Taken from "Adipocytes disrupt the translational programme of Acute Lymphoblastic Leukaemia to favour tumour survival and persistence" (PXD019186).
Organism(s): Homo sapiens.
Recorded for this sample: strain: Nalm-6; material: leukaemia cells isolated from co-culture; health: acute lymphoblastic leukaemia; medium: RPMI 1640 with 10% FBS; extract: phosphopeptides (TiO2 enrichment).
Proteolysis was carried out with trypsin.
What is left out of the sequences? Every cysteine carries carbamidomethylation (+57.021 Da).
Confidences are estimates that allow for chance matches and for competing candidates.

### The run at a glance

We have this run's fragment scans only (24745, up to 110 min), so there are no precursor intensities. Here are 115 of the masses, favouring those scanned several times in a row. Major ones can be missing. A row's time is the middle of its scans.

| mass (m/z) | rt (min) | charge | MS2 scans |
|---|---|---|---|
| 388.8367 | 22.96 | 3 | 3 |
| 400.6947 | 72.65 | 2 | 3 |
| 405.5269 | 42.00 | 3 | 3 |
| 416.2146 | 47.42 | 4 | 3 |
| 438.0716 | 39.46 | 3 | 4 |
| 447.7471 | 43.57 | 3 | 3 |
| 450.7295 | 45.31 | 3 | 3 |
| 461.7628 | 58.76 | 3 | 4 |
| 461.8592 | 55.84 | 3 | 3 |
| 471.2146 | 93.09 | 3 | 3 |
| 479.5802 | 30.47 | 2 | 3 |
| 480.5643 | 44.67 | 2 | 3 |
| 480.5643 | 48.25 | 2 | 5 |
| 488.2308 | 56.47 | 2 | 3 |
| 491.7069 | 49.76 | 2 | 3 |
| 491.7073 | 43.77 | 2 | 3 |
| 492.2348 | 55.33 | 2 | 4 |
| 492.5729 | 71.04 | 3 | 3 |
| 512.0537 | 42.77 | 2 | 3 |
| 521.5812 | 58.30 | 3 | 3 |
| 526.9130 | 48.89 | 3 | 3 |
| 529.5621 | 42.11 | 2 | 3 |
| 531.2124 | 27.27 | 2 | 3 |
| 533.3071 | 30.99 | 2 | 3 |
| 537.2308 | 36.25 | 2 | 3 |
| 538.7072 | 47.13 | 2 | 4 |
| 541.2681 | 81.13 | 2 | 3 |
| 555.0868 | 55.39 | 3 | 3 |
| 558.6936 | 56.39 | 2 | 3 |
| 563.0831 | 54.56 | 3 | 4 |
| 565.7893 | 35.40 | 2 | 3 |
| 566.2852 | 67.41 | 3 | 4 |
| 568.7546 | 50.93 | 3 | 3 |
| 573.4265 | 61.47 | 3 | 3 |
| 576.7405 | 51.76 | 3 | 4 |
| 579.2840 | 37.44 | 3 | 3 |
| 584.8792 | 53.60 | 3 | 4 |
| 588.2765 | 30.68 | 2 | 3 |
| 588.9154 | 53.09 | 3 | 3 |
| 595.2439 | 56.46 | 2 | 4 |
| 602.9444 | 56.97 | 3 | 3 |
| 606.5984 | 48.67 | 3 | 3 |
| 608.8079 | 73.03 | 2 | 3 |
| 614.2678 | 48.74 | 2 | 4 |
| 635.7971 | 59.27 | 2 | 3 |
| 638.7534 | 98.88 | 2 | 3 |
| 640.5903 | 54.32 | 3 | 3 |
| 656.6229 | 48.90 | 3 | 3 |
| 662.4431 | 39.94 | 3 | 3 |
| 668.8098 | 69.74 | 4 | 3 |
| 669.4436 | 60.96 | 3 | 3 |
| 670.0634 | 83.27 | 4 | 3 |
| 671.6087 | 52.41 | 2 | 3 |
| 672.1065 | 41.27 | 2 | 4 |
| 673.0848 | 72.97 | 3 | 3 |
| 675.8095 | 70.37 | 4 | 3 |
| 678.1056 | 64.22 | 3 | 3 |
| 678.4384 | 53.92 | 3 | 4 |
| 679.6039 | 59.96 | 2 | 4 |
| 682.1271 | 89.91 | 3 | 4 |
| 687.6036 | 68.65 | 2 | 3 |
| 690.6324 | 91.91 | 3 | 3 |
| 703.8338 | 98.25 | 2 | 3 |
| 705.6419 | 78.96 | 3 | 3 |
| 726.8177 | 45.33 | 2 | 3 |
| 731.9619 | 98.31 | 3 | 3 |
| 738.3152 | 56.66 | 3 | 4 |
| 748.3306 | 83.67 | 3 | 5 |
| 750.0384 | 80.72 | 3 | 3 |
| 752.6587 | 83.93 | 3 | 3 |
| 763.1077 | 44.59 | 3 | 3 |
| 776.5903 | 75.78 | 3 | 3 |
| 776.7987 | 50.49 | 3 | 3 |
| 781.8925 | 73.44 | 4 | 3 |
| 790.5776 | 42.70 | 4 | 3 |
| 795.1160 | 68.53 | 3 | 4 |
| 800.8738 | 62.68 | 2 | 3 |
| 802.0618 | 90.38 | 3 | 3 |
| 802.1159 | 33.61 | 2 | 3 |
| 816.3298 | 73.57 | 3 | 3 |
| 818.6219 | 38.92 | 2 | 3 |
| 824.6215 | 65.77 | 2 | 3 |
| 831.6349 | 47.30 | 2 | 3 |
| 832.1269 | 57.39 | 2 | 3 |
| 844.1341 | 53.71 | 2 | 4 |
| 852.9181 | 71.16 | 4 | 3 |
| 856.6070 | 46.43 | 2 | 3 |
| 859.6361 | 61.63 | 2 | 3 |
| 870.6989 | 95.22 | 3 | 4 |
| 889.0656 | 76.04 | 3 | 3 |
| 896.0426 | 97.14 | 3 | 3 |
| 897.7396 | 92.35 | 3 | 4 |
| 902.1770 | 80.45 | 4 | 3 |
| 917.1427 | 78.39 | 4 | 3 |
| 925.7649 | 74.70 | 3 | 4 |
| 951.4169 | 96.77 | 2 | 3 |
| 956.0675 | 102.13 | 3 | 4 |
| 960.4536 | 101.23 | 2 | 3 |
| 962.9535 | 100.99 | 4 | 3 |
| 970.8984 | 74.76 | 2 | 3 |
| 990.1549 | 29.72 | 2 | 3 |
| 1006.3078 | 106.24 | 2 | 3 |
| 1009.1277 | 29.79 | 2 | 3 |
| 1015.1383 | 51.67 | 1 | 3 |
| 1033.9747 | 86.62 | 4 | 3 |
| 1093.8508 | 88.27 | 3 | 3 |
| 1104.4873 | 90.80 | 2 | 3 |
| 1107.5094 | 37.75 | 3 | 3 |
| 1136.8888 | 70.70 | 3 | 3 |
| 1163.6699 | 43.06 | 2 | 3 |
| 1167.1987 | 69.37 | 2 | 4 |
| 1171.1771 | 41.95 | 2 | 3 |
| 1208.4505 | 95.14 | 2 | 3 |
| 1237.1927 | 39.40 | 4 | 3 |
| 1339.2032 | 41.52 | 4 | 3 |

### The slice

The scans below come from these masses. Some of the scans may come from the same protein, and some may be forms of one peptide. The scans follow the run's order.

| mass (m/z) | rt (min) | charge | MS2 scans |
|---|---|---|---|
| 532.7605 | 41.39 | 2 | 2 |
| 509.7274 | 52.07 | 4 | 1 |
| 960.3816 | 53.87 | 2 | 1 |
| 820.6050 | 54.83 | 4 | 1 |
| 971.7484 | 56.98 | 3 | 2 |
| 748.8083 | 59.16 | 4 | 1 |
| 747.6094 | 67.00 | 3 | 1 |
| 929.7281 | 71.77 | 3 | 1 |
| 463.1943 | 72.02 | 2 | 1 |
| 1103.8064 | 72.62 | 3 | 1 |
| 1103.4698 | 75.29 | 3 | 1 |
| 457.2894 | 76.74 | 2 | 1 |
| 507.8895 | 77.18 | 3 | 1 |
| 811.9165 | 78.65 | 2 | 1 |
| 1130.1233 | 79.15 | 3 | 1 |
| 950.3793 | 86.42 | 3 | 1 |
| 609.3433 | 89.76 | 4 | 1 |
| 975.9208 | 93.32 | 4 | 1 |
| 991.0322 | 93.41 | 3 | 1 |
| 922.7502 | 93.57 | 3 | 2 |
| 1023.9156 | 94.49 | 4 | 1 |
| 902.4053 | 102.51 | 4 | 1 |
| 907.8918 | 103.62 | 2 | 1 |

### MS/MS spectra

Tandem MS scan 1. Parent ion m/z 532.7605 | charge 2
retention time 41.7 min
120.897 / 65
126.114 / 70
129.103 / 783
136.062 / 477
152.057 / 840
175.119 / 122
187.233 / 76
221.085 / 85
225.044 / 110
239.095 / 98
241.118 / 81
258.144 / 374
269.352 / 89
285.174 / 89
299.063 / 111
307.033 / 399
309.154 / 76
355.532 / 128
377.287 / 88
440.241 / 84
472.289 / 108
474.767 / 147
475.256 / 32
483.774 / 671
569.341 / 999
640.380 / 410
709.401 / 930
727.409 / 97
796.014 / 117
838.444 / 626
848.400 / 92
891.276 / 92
Peak identities:
175.12,y1
472.29,y4
569.34,y5
285.17,y5++
640.38,y6
258.14,b2
709.40,y7-H3PO4
838.44,y8-H3PO4
241.12,b2-NH3
483.77,parent-H3PO4++
Peptide: KES(+79.97)APPSLR
Match confidence: 99%
From: Histone deacetylase 7 (HDAC7, Q8WUI4)

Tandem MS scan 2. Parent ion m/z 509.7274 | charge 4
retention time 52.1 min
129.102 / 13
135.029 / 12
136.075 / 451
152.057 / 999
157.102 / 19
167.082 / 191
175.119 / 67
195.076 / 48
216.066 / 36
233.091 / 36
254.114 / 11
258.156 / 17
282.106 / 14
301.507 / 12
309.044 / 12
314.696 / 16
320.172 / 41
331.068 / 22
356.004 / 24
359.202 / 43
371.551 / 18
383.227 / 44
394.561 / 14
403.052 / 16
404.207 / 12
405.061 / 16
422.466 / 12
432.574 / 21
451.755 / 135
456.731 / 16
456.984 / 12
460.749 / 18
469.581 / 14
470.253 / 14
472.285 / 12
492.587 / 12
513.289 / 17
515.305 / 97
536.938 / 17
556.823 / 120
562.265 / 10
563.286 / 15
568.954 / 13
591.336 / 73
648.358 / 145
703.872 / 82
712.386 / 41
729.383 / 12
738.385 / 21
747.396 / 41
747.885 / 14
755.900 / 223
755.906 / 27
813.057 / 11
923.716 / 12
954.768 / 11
Peak identities:
175.12,y1
515.31,y4
258.16,y4++
314.70,y5++
383.23,y6++
451.76,y7++
301.51,y7+++
556.82,y9++
371.55,y9+++
536.94,y13+++
331.07,b2
591.34,y10-H3PO4++
648.36,y11-H3PO4++
712.39,y12-H3PO4++
755.90,y13-H3PO4++
233.09,b2-H3PO4
136.08,imm. Y
Peptide: YS(+79.97)PSQNS(+79.97)PIHHIPSRR
Match confidence: 90%
Runners-up: Y(+79.97)SPSQNS(+79.97)PIHHIPSRR (prob. 10%)
The site of the modification is ambiguous.
From: Bcl-2-associated transcription factor 1 (BCLAF1, Q9NYF8)

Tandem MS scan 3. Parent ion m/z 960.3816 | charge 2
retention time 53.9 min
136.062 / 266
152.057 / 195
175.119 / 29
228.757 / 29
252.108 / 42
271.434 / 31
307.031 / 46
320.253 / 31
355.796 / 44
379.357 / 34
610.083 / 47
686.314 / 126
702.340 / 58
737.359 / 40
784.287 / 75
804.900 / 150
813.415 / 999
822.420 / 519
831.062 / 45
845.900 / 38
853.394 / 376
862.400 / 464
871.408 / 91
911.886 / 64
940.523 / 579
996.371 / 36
Peak identities: none made
Peptide: none found

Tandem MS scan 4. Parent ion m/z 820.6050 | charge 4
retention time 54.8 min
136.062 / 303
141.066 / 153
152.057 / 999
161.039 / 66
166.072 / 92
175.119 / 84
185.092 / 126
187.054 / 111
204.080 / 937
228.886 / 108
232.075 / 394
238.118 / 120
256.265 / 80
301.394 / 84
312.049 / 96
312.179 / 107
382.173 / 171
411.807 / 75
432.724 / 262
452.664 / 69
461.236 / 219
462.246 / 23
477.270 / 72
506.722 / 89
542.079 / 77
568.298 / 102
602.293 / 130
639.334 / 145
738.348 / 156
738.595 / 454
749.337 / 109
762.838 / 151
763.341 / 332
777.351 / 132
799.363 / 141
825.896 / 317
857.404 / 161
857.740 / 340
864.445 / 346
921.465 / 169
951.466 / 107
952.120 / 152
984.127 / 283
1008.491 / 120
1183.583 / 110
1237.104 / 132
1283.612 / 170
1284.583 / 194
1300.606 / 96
Peak identities:
175.12,y1
312.18,y2
568.30,y4
639.33,y5
864.45,y7
432.72,y7++
921.47,y8
461.24,y8++
1008.49,y9
1283.61,y12
825.90,y17++
777.35,y23+++
762.84,y31++++
232.08,b2
204.08,a2
Peptide: CAPSAGS(+79.97)PAAAVGRES(+79.97)PGAAATSSSGPQAQQHR
Match confidence: 60%
Runners-up: CAPS(+79.97)AGS(+79.97)PAAAVGRESPGAAATSSSGPQAQQHR (prob. 15%); CAPS(+79.97)AGSPAAAVGRES(+79.97)PGAAATSSSGPQAQQHR (prob. 15%)
The site of the modification is ambiguous.
From: 7SK snRNA methylphosphate capping enzyme (MEPCE, Q7L2J0)

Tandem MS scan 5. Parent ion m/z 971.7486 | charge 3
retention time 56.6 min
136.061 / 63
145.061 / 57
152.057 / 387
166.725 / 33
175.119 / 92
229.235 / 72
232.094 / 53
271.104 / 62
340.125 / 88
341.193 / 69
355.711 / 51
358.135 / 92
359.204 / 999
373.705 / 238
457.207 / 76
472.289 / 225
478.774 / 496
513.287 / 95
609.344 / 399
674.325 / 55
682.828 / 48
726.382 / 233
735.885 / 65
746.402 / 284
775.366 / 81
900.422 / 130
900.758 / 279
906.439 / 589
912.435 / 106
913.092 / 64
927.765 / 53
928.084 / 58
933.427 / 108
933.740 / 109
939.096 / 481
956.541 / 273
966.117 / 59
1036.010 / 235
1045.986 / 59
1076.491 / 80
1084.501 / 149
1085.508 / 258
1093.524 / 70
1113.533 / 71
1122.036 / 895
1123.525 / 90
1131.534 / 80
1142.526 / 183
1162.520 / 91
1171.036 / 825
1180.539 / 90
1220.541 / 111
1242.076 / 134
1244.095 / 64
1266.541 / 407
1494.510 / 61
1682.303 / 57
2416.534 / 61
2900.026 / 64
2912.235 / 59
Peak identities:
175.12,y1
359.20,y3
472.29,y4
609.34,y5
746.40,y6
373.71,y6++
956.54,y8
478.77,y8++
1123.53,y9
775.37,y13++
900.42,y15++
145.06,b2
232.09,b3
341.19,y3-H2O
513.29,y9-H3PO4++
1220.54,y10-NH3
674.33,y11-H2O++
726.38,y13-H3PO4++
1085.51,y19-NH3++
1142.53,y20-H2O++
1171.04,y21-H2O++
271.10,b4-H2O
358.14,b5-H3PO4
457.21,b6-H3PO4
1266.54,b14-H3PO4
939.10,parent-H3PO4+++
Peptide: SGSGS(+79.97)VGN(+0.98)GSSRYSPSQNS(+79.97)PIHHIPSR
Match confidence: 90%
From: Bcl-2-associated transcription factor 1 (BCLAF1, Q9NYF8)

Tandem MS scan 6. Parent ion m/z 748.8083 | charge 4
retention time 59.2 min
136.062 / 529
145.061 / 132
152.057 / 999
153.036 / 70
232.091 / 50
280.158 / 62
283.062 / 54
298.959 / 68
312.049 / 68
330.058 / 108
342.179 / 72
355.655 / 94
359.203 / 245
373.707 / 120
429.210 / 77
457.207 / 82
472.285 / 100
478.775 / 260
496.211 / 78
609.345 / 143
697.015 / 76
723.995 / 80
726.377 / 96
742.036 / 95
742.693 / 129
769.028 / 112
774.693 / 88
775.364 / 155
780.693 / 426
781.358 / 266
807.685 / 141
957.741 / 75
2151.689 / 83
Peak identities:
359.20,y3
472.29,y4
609.35,y5
373.71,y6++
478.78,y8++
775.36,y13++
145.06,b2
232.09,b3
342.18,y3-NH3
726.38,y13-H3PO4++
457.21,b6-H3PO4
Peptide: SGSGS(+79.97)VGNGSSRYS(+79.97)PSQNS(+79.97)PIHHIPSR
Match confidence: 20%
Runners-up: SGSGSVGNGSS(+79.97)RYS(+79.97)PSQNS(+79.97)PIHHIPSR (prob. 15%); SGSGSVGNGS(+79.97)SRYS(+79.97)PSQNS(+79.97)PIHHIPSR (prob. 15%); SGSGS(+79.97)VGNGSSRYS(+79.97)PS(+79.97)QNSPIHHIPSR (prob. 5%)
The site of the modification is ambiguous.
From: Bcl-2-associated transcription factor 1 (BCLAF1, Q9NYF8), if the peptide is right

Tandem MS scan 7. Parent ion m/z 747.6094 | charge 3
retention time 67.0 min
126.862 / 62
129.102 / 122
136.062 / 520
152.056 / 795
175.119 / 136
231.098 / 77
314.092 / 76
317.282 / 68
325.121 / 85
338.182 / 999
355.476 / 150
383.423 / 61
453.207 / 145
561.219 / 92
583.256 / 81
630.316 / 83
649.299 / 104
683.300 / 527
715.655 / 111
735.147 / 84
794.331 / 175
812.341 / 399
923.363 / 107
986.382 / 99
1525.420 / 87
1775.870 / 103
Peak identities:
175.12,y1
338.18,y2
453.21,y3
683.30,y5
812.34,y6
794.33,y6-H2O
923.36,y7-H2O
986.38,b9-H3PO4
231.10,internal-TE
Peptide: (-17.03)-QKFNDS(+79.97)EGDDTEETEDYR
Match confidence: 75%
Runners-up: (-17.03)-QKFNDSEGDDT(+79.97)EETEDYR (prob. 15%)
The site of the modification is ambiguous.
From: Bcl-2-associated transcription factor 1 (BCLAF1, Q9NYF8)

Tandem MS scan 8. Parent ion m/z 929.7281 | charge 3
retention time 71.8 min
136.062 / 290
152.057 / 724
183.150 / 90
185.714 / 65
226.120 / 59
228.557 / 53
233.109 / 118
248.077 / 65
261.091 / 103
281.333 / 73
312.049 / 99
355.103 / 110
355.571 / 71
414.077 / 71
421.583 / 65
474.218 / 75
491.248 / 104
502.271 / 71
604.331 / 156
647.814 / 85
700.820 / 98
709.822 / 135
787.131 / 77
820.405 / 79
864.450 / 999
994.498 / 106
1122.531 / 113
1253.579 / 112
Peak identities:
491.25,y4
604.33,y5
864.45,y7
1122.53,y9
1253.58,y10
820.41,b7
474.22,y4-NH3
183.15,a2
226.12,internal-PQ
261.09,internal-EM
502.27,internal-PYLQ
Peptide: LPQQDHTTTTDS(+79.97)EMEEPYLQESK
Match confidence: 25%
Runners-up: LPQQDHTTTT(+79.97)DSEMEEPYLQESK (prob. 20%); LPQQDHTTT(+79.97)TDSEMEEPYLQESK (prob. 20%); LPQQDHTT(+79.97)TTDSEMEEPYLQESK (prob. 15%)
The site of the modification is ambiguous.
From: Polyhomeotic-like protein 2 (PHC2, Q8IXK0), if the peptide is right

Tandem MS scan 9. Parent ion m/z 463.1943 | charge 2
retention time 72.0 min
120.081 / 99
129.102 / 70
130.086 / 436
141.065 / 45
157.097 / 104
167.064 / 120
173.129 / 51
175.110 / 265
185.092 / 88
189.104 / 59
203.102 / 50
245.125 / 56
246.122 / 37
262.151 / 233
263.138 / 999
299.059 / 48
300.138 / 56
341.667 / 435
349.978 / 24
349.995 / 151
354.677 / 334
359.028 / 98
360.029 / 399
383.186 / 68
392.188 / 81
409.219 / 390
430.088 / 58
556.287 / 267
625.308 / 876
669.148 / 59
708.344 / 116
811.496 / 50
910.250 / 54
Peak identities:
262.15,y2
409.22,y3
556.29,y4
203.10,b2
245.13,y2-NH3
392.19,y3-NH3
625.31,y5-H3PO4
185.09,b2-H2O
175.11,a2
120.08,imm. F
Peptide: TTS(+79.97)FFSR
Match confidence: 95%
From: FERM domain-containing protein 8 (FRMD8, Q9BZ67)

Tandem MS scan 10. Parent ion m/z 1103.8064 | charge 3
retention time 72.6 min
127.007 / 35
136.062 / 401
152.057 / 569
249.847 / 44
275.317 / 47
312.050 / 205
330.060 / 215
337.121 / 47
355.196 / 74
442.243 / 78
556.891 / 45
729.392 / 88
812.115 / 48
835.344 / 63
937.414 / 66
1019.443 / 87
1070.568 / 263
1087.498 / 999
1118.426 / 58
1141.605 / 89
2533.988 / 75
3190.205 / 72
Peak identities:
442.24,y4
729.39,y7
1070.57,y10
1141.61,y11
1087.50,y21++
Peptide: S(+79.97)PHS(+79.97)PSPIATPPSQSSSCSDAPMLSTVHSAK selected as M+1
Match confidence: 15%
Runners-up: S(+79.97)PHSPS(+79.97)PIATPPSQSSSCSDAPMLSTVHSAK selected as M+1 (prob. 15%); SPHS(+79.97)PS(+79.97)PIATPPSQSSSCSDAPMLSTVHSAK selected as M+1 (prob. 10%); SPHS(+79.97)PSPIAT(+79.97)PPSQSSSCSDAPMLSTVHSAK selected as M+1 (prob. 5%)
The site of the modification is ambiguous.
From: Bcl-2-associated transcription factor 1 (BCLAF1, Q9NYF8), if the peptide is right

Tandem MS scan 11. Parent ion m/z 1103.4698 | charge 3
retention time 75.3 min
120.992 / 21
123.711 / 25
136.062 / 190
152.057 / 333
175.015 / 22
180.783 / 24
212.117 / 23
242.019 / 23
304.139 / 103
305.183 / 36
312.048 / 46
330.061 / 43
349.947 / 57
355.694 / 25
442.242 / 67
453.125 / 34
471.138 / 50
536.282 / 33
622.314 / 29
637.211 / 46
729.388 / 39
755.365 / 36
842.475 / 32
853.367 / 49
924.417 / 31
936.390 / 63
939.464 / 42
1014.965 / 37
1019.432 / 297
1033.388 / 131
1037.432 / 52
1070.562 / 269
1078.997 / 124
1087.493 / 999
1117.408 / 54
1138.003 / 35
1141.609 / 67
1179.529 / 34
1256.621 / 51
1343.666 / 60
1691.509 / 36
Peak identities:
305.18,y3
442.24,y4
729.39,y7
842.48,y8
1070.56,y10
1141.61,y11
1256.62,y12
1343.67,y13
1087.49,y21++
1138.00,y22++
1079.00,y21-NH3++
304.14,b3-H3PO4
471.14,b4-H3PO4
936.39,b9-H3PO4
1037.43,b10-H3PO4
1117.41,b10-H2O
Peptide: S(+79.97)PHS(+79.97)PSPIATPPSQSSSCSDAPMLSTVHSAK
Match confidence: 75%
Runners-up: S(+79.97)PHSPS(+79.97)PIATPPSQSSSCSDAPMLSTVHSAK (prob. 10%)
The site of the modification is ambiguous.
From: Bcl-2-associated transcription factor 1 (BCLAF1, Q9NYF8)

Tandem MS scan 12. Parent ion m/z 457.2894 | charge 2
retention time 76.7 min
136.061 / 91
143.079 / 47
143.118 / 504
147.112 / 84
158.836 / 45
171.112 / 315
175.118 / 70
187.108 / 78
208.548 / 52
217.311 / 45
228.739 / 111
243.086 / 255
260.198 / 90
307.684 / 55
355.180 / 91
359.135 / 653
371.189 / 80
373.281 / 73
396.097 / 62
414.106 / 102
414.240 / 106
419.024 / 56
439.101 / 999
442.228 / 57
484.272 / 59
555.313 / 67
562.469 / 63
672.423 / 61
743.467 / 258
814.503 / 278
Peak identities:
147.11,y1
260.20,y2
672.42,y6
743.47,y7
814.50,y8
171.11,b2
371.19,b4
484.27,b5
143.12,a2
Peptide: VAAEILGIK
Match confidence: 99%
From: Ras-related protein Rab-28 (RAB28, P51157)

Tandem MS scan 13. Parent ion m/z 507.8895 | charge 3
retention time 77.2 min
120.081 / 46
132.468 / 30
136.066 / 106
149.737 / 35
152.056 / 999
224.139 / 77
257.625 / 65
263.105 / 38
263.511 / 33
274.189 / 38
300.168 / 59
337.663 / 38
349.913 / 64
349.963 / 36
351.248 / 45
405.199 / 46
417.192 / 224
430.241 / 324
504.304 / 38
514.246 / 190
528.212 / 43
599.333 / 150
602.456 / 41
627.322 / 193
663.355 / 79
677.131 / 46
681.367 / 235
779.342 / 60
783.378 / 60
Peak identities:
274.19,y2
528.21,y4
417.19,b3
514.25,b4
257.63,b4++
627.32,b5
430.24,y4-H3PO4
136.07,b2-NH3++
783.38,b7-H3PO4
599.33,a5
Peptide: MREPLS(+79.97)SISS(+79.97)VR
Match confidence: 30%
Runners-up: MREPLSS(+79.97)ISS(+79.97)VR (prob. 30%); MREPLS(+79.97)SIS(+79.97)SVR (prob. 20%); MREPLSS(+79.97)IS(+79.97)SVR (prob. 20%)
The site of the modification is ambiguous.
From: Sphingosine 1-phosphate receptor 4 (S1PR4, O95977)

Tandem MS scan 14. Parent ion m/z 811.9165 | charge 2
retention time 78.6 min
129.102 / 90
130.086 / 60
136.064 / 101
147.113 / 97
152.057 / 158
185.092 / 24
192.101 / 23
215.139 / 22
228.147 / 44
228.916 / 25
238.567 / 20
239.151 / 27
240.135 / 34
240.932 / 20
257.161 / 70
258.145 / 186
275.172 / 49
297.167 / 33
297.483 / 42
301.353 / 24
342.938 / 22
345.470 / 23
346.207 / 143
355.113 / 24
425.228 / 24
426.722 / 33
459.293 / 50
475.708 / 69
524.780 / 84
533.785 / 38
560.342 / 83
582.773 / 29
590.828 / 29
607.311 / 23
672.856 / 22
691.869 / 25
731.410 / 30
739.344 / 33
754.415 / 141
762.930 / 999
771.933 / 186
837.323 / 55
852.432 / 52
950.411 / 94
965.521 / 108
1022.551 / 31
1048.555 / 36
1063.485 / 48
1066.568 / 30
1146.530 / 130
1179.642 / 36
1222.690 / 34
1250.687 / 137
Peak identities:
147.11,y1
275.17,y2
346.21,y3
459.29,y4
560.34,y5
228.15,b2
837.32,b7
950.41,b8
475.71,b8++
1063.49,b9
582.77,b10++
129.10,y1-H2O
130.09,y1-NH3
257.16,y2-H2O
258.15,y2-NH3
297.17,b3-H3PO4
425.23,b4-H3PO4
739.34,b7-H3PO4
852.43,b8-H3PO4
426.72,b8-H3PO4++
965.52,b9-H3PO4
1066.57,b10-H3PO4
1146.53,b10-H2O
533.79,b10-H3PO4++
1179.64,b11-H3PO4
1250.69,b12-H3PO4
762.93,parent-H3PO4++
215.14,internal-LT
Peptide: RAS(+79.97)QEANLLTLAQK
Match confidence: 99%
From: Mitotic deacetylase-associated SANT domain protein (MIDEAS, Q6PJG2)

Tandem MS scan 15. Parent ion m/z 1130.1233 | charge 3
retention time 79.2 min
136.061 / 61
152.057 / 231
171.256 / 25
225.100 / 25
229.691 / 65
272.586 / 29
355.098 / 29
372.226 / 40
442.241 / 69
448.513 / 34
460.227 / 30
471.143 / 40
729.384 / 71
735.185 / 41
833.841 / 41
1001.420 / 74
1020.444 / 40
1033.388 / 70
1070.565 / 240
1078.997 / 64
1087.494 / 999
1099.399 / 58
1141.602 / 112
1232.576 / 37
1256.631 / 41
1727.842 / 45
Peak identities:
442.24,y4
729.38,y7
1070.57,y10
1141.60,y11
1256.63,y12
1087.49,y21++
471.14,b4-H3PO4
735.19,b6-H3PO4
Peptide: S(+79.97)PHS(+79.97)PS(+79.97)PIATPPSQSSSCSDAPMLSTVHSAK
Match confidence: 75%
Runners-up: S(+79.97)PHS(+79.97)PSPIAT(+79.97)PPSQSSSCSDAPMLSTVHSAK (prob. 5%)
The site of the modification is ambiguous.
From: Bcl-2-associated transcription factor 1 (BCLAF1, Q9NYF8), if the peptide is right

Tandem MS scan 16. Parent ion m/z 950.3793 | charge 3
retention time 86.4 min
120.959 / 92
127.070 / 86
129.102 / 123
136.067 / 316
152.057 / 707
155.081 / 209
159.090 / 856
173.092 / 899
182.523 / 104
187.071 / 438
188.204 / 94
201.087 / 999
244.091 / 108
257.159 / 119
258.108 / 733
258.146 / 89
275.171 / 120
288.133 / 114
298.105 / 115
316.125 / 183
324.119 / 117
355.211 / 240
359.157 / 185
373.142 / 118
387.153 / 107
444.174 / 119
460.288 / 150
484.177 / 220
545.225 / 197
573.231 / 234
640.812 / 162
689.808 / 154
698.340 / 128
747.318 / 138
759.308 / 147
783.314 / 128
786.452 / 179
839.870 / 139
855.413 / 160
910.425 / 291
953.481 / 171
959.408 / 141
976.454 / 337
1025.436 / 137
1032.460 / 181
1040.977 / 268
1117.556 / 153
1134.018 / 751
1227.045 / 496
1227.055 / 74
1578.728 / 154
Peak identities:
275.17,y2
460.29,y4
201.09,b2
258.11,b3
387.15,b4
573.23,b5
129.10,y1-H2O
257.16,y2-H2O
258.15,y2-NH3
786.45,y7-H3PO4
689.81,y11-H3PO4++
747.32,y12-H3PO4++
1025.44,y17-H3PO4++
173.09,a2
359.16,a4
444.17,internal-DQEA
159.09,imm. W
Peptide: AEGEWEDQEALDY(+79.97)FSDKES(+79.97)GKQK
Match confidence: 55%
Runners-up: AEGEWEDQEALDYFS(+79.97)DKES(+79.97)GKQK (prob. 35%)
The site of the modification is ambiguous.
From: Bcl-2-associated transcription factor 1 (BCLAF1, Q9NYF8)

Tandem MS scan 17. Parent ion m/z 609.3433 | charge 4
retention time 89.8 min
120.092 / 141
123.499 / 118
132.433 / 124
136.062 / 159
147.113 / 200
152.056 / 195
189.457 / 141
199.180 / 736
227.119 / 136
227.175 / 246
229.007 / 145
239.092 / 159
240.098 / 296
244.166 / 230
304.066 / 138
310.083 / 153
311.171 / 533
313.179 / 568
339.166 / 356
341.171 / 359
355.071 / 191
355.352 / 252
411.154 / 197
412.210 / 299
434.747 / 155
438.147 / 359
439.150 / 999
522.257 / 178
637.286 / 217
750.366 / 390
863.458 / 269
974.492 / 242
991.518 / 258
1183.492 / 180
Peak identities: none made
Peptide: not identified

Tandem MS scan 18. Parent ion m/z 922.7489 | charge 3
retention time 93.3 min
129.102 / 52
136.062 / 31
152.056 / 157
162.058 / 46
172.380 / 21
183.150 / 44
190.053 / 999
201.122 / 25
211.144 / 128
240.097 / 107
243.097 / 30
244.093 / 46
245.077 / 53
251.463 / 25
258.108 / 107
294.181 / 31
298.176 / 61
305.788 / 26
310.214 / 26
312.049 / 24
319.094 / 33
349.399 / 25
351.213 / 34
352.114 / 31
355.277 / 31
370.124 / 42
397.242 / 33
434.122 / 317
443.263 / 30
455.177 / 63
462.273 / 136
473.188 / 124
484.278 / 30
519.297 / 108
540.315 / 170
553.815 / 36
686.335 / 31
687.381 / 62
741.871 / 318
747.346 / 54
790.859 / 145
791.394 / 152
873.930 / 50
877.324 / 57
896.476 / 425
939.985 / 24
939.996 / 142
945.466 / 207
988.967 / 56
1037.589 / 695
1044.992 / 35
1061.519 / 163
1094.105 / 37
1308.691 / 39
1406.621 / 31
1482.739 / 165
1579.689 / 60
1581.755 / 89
Peak identities:
294.18,y2
462.27,y4
687.38,y6
1037.59,y9
519.30,y9++
747.35,y13++
790.86,y14++
945.47,y17++
988.97,y18++
190.05,b1
319.09,b2
434.12,b3
877.32,b7
129.10,y1-H2O
553.82,y10-H3PO4++
1482.74,y14-H3PO4
741.87,y14-H3PO4++
896.48,y17-H3PO4++
939.99,y18-H3PO4++
1061.52,y20-H3PO4++
370.12,b3-CH4SO
162.06,a1
183.15,internal-PL-CO
211.14,internal-PL
244.09,internal-DQ
245.08,internal-ED
298.18,internal-SPL
310.21,internal-PLV
351.21,internal-PPR
397.24,internal-SPLV
473.19,internal-EDLD
484.28,internal-PLVSS
Peptide: (+42.01)-M(+15.99)EDLDQSPLVSSSDS(+79.97)PPRPQPAFK
Match confidence: 80%
Runners-up: (+42.01)-M(+15.99)EDLDQSPLVSS(+79.97)SDSPPRPQPAFK (prob. 10%); (+42.01)-M(+15.99)EDLDQSPLVSSS(+79.97)DSPPRPQPAFK (prob. 5%)
The site of the modification is ambiguous.
From: Reticulon-4 (RTN4, Q9NQC3)

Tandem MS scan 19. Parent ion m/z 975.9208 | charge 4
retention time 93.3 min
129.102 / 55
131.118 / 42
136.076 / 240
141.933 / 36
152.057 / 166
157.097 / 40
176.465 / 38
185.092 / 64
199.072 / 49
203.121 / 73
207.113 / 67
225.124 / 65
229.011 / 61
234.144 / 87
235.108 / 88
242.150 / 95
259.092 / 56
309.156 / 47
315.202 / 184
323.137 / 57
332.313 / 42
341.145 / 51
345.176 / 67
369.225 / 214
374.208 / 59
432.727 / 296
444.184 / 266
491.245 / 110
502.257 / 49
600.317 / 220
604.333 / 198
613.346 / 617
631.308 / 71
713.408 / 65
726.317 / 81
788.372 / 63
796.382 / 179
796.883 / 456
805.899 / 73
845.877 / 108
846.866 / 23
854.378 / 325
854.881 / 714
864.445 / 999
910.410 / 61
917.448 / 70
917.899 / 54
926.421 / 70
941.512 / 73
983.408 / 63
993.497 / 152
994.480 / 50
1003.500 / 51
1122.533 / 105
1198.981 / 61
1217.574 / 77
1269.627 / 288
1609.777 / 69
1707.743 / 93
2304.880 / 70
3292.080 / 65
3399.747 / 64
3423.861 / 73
Peak identities:
234.14,y2
491.25,y4
604.33,y5
864.45,y7
432.73,y7++
993.50,y8
1122.53,y9
235.11,b2
129.10,y1-H2O
345.18,y3-H2O
726.32,y12-H3PO4++
207.11,a2
374.21,internal-PYL
631.31,internal-PYLQE
136.08,imm. Y
Peptide: YAQGFLPEKLPQQDHTTT(+79.97)TDS(+79.97)EMEEPYLQESK
Match confidence: 15%
Runners-up: YAQGFLPEKLPQQDHTT(+79.97)TTDS(+79.97)EMEEPYLQESK (prob. 15%); YAQGFLPEKLPQQDHT(+79.97)TTTDS(+79.97)EMEEPYLQESK (prob. 15%); YAQGFLPEKLPQQDHTTTT(+79.97)DS(+79.97)EMEEPYLQESK (prob. 15%)
The site of the modification is ambiguous.
From: Polyhomeotic-like protein 2 (PHC2, Q8IXK0), if the peptide is right

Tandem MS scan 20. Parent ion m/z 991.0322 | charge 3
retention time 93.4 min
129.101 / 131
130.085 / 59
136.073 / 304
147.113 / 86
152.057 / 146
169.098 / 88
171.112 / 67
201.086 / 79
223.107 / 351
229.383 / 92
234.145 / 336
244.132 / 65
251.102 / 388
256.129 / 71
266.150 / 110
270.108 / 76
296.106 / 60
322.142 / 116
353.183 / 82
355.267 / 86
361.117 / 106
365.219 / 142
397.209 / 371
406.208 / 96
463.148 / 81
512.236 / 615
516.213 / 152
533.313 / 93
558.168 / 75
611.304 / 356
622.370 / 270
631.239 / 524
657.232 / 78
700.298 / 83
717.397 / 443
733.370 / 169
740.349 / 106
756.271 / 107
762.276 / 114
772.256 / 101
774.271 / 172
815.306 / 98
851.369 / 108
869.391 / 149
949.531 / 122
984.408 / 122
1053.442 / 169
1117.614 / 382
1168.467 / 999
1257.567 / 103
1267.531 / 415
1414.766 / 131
Peak identities:
147.11,y1
234.15,y2
397.21,y3
512.24,y4
611.30,y5
740.35,y6
869.39,y7
984.41,y8
251.10,b2
322.14,b3
774.27,b6
129.10,y1-H2O
130.09,y1-NH3
1053.44,y9-H3PO4
1168.47,y10-H3PO4
1267.53,y11-H3PO4
756.27,b6-H2O
223.11,a2
169.10,internal-PA
171.11,internal-AV
201.09,internal-AE
361.12,internal-AEC
463.15,internal-TMDD
516.21,internal-PATMD
631.24,internal-PATMDD
136.07,imm. Y
Peptide: SYAECYPATMDDMAVDS(+79.97)DEEVDYSK
Match confidence: 99%
From: Protein Red (IK, Q13123)

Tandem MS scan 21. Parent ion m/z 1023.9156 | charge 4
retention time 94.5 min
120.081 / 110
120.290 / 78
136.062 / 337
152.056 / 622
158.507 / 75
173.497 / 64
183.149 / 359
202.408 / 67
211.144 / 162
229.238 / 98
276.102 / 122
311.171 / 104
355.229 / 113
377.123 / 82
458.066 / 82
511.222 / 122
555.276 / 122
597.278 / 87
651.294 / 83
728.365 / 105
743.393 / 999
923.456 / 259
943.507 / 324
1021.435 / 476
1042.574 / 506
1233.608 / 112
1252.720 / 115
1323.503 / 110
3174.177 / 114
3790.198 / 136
Peak identities: none made
Peptide: none found

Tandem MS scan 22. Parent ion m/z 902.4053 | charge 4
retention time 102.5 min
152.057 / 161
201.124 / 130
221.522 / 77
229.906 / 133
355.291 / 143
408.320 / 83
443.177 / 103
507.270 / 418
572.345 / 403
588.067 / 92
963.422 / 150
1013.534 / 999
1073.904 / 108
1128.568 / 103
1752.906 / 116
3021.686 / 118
Peak identities:
572.35,y6
1013.53,y10
507.27,y10++
1128.57,y11
201.12,a2
443.18,internal-PESE
Peptide: EVDPS(+79.97)TGELQSLQMPESEGPSSLDPSQEGPTGLK
Match confidence: 15%
Runners-up: EVDPSTGELQS(+79.97)LQMPESEGPSSLDPSQEGPTGLK (prob. 10%); EVDPSTGELQSLQMPES(+79.97)EGPSSLDPSQEGPTGLK (prob. 10%); EVDPSTGELQSLQMPESEGPSS(+79.97)LDPSQEGPTGLK (prob. 10%)
The site of the modification is ambiguous.
From: Sequestosome-1 (SQSTM1, Q13501), if the peptide is right

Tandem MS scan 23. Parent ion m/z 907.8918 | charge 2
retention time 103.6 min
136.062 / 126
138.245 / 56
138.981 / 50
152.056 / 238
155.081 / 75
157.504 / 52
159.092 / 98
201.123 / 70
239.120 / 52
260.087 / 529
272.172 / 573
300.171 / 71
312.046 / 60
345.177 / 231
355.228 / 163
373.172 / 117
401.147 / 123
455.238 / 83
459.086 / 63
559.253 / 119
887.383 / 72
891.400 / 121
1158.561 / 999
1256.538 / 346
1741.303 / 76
Peak identities:
272.17,y2
1256.54,y11
260.09,b3
373.17,b4
559.25,b5
455.24,y4-H3PO4
891.40,y8-H3PO4
1158.56,y11-H3PO4
345.18,a4
155.08,internal-PG
201.12,internal-LS
300.17,internal-IW
159.09,imm. W
Peptide: SGDIWPGLSAYDNS(+79.97)PR
Match confidence: 90%
From: Bcl-2-associated transcription factor 1 (BCLAF1, Q9NYF8)

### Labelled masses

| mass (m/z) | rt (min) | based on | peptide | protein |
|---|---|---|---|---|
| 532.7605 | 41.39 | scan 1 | KES(+79.97)APPSLR | HDAC7 |
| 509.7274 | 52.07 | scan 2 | YS(+79.97)PSQNS(+79.97)PIHHIPSRR (site uncertain) | BCLAF1 |
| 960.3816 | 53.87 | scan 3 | unknown | - |
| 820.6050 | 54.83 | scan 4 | CAPSAGS(+79.97)PAAAVGRES(+79.97)PGAAATSSSGPQAQQHR (site uncertain) | MEPCE |
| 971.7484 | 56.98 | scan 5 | SGSGS(+79.97)VGN(+0.98)GSSRYSPSQNS(+79.97)PIHHIPSR | BCLAF1 |
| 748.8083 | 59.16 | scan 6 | SGSGS(+79.97)VGNGSSRYS(+79.97)PSQNS(+79.97)PIHHIPSR (only a guess) | BCLAF1, if the peptide is right |
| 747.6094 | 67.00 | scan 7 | (-17.03)-QKFNDS(+79.97)EGDDTEETEDYR (site uncertain) | BCLAF1 |
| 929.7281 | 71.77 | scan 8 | LPQQDHTTTTDS(+79.97)EMEEPYLQESK (only a guess) | PHC2, if the peptide is right |
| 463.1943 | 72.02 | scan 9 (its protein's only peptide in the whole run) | TTS(+79.97)FFSR | FRMD8 (rests on one peptide) |
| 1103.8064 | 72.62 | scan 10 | S(+79.97)PHS(+79.97)PSPIATPPSQSSSCSDAPMLSTVHSAK selected as M+1 (only a guess) | BCLAF1, if the peptide is right |
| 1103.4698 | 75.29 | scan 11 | S(+79.97)PHS(+79.97)PSPIATPPSQSSSCSDAPMLSTVHSAK (site uncertain) | BCLAF1 |
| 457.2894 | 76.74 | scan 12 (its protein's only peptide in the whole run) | VAAEILGIK | RAB28 (rests on one peptide) |
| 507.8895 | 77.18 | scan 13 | MREPLS(+79.97)SISS(+79.97)VR (site uncertain) | S1PR4 |
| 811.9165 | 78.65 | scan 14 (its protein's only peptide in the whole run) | RAS(+79.97)QEANLLTLAQK | MIDEAS (rests on one peptide) |
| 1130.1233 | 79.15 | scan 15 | S(+79.97)PHS(+79.97)PS(+79.97)PIATPPSQSSSCSDAPMLSTVHSAK (uncertain) | BCLAF1, if the peptide is right |
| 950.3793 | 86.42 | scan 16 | AEGEWEDQEALDY(+79.97)FSDKES(+79.97)GKQK (site uncertain) | BCLAF1 |
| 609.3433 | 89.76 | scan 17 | unknown | - |
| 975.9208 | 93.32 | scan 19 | YAQGFLPEKLPQQDHTTT(+79.97)TDS(+79.97)EMEEPYLQESK (only a guess) | PHC2, if the peptide is right |
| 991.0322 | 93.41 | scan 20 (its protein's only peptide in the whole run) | SYAECYPATMDDMAVDS(+79.97)DEEVDYSK | IK (rests on one peptide) |
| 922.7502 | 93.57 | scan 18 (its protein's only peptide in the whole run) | (+42.01)-M(+15.99)EDLDQSPLVSSSDS(+79.97)PPRPQPAFK (site uncertain) | RTN4 (rests on one peptide) |
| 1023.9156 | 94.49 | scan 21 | unknown | - |
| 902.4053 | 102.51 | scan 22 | EVDPS(+79.97)TGELQSLQMPESEGPSSLDPSQEGPTGLK (only a guess) | SQSTM1, if the peptide is right |
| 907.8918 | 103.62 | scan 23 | SGDIWPGLSAYDNS(+79.97)PR | BCLAF1 |

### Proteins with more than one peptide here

- Scans 2, 5, 7, 11, 16 and 23: 6 peptides of Bcl-2-associated transcription factor 1 (BCLAF1, Q9NYF8). These scans cover residues 209-255, 272-299 and 371-409 of its 920 residues. Scans 6, 10 and 15 may belong here too.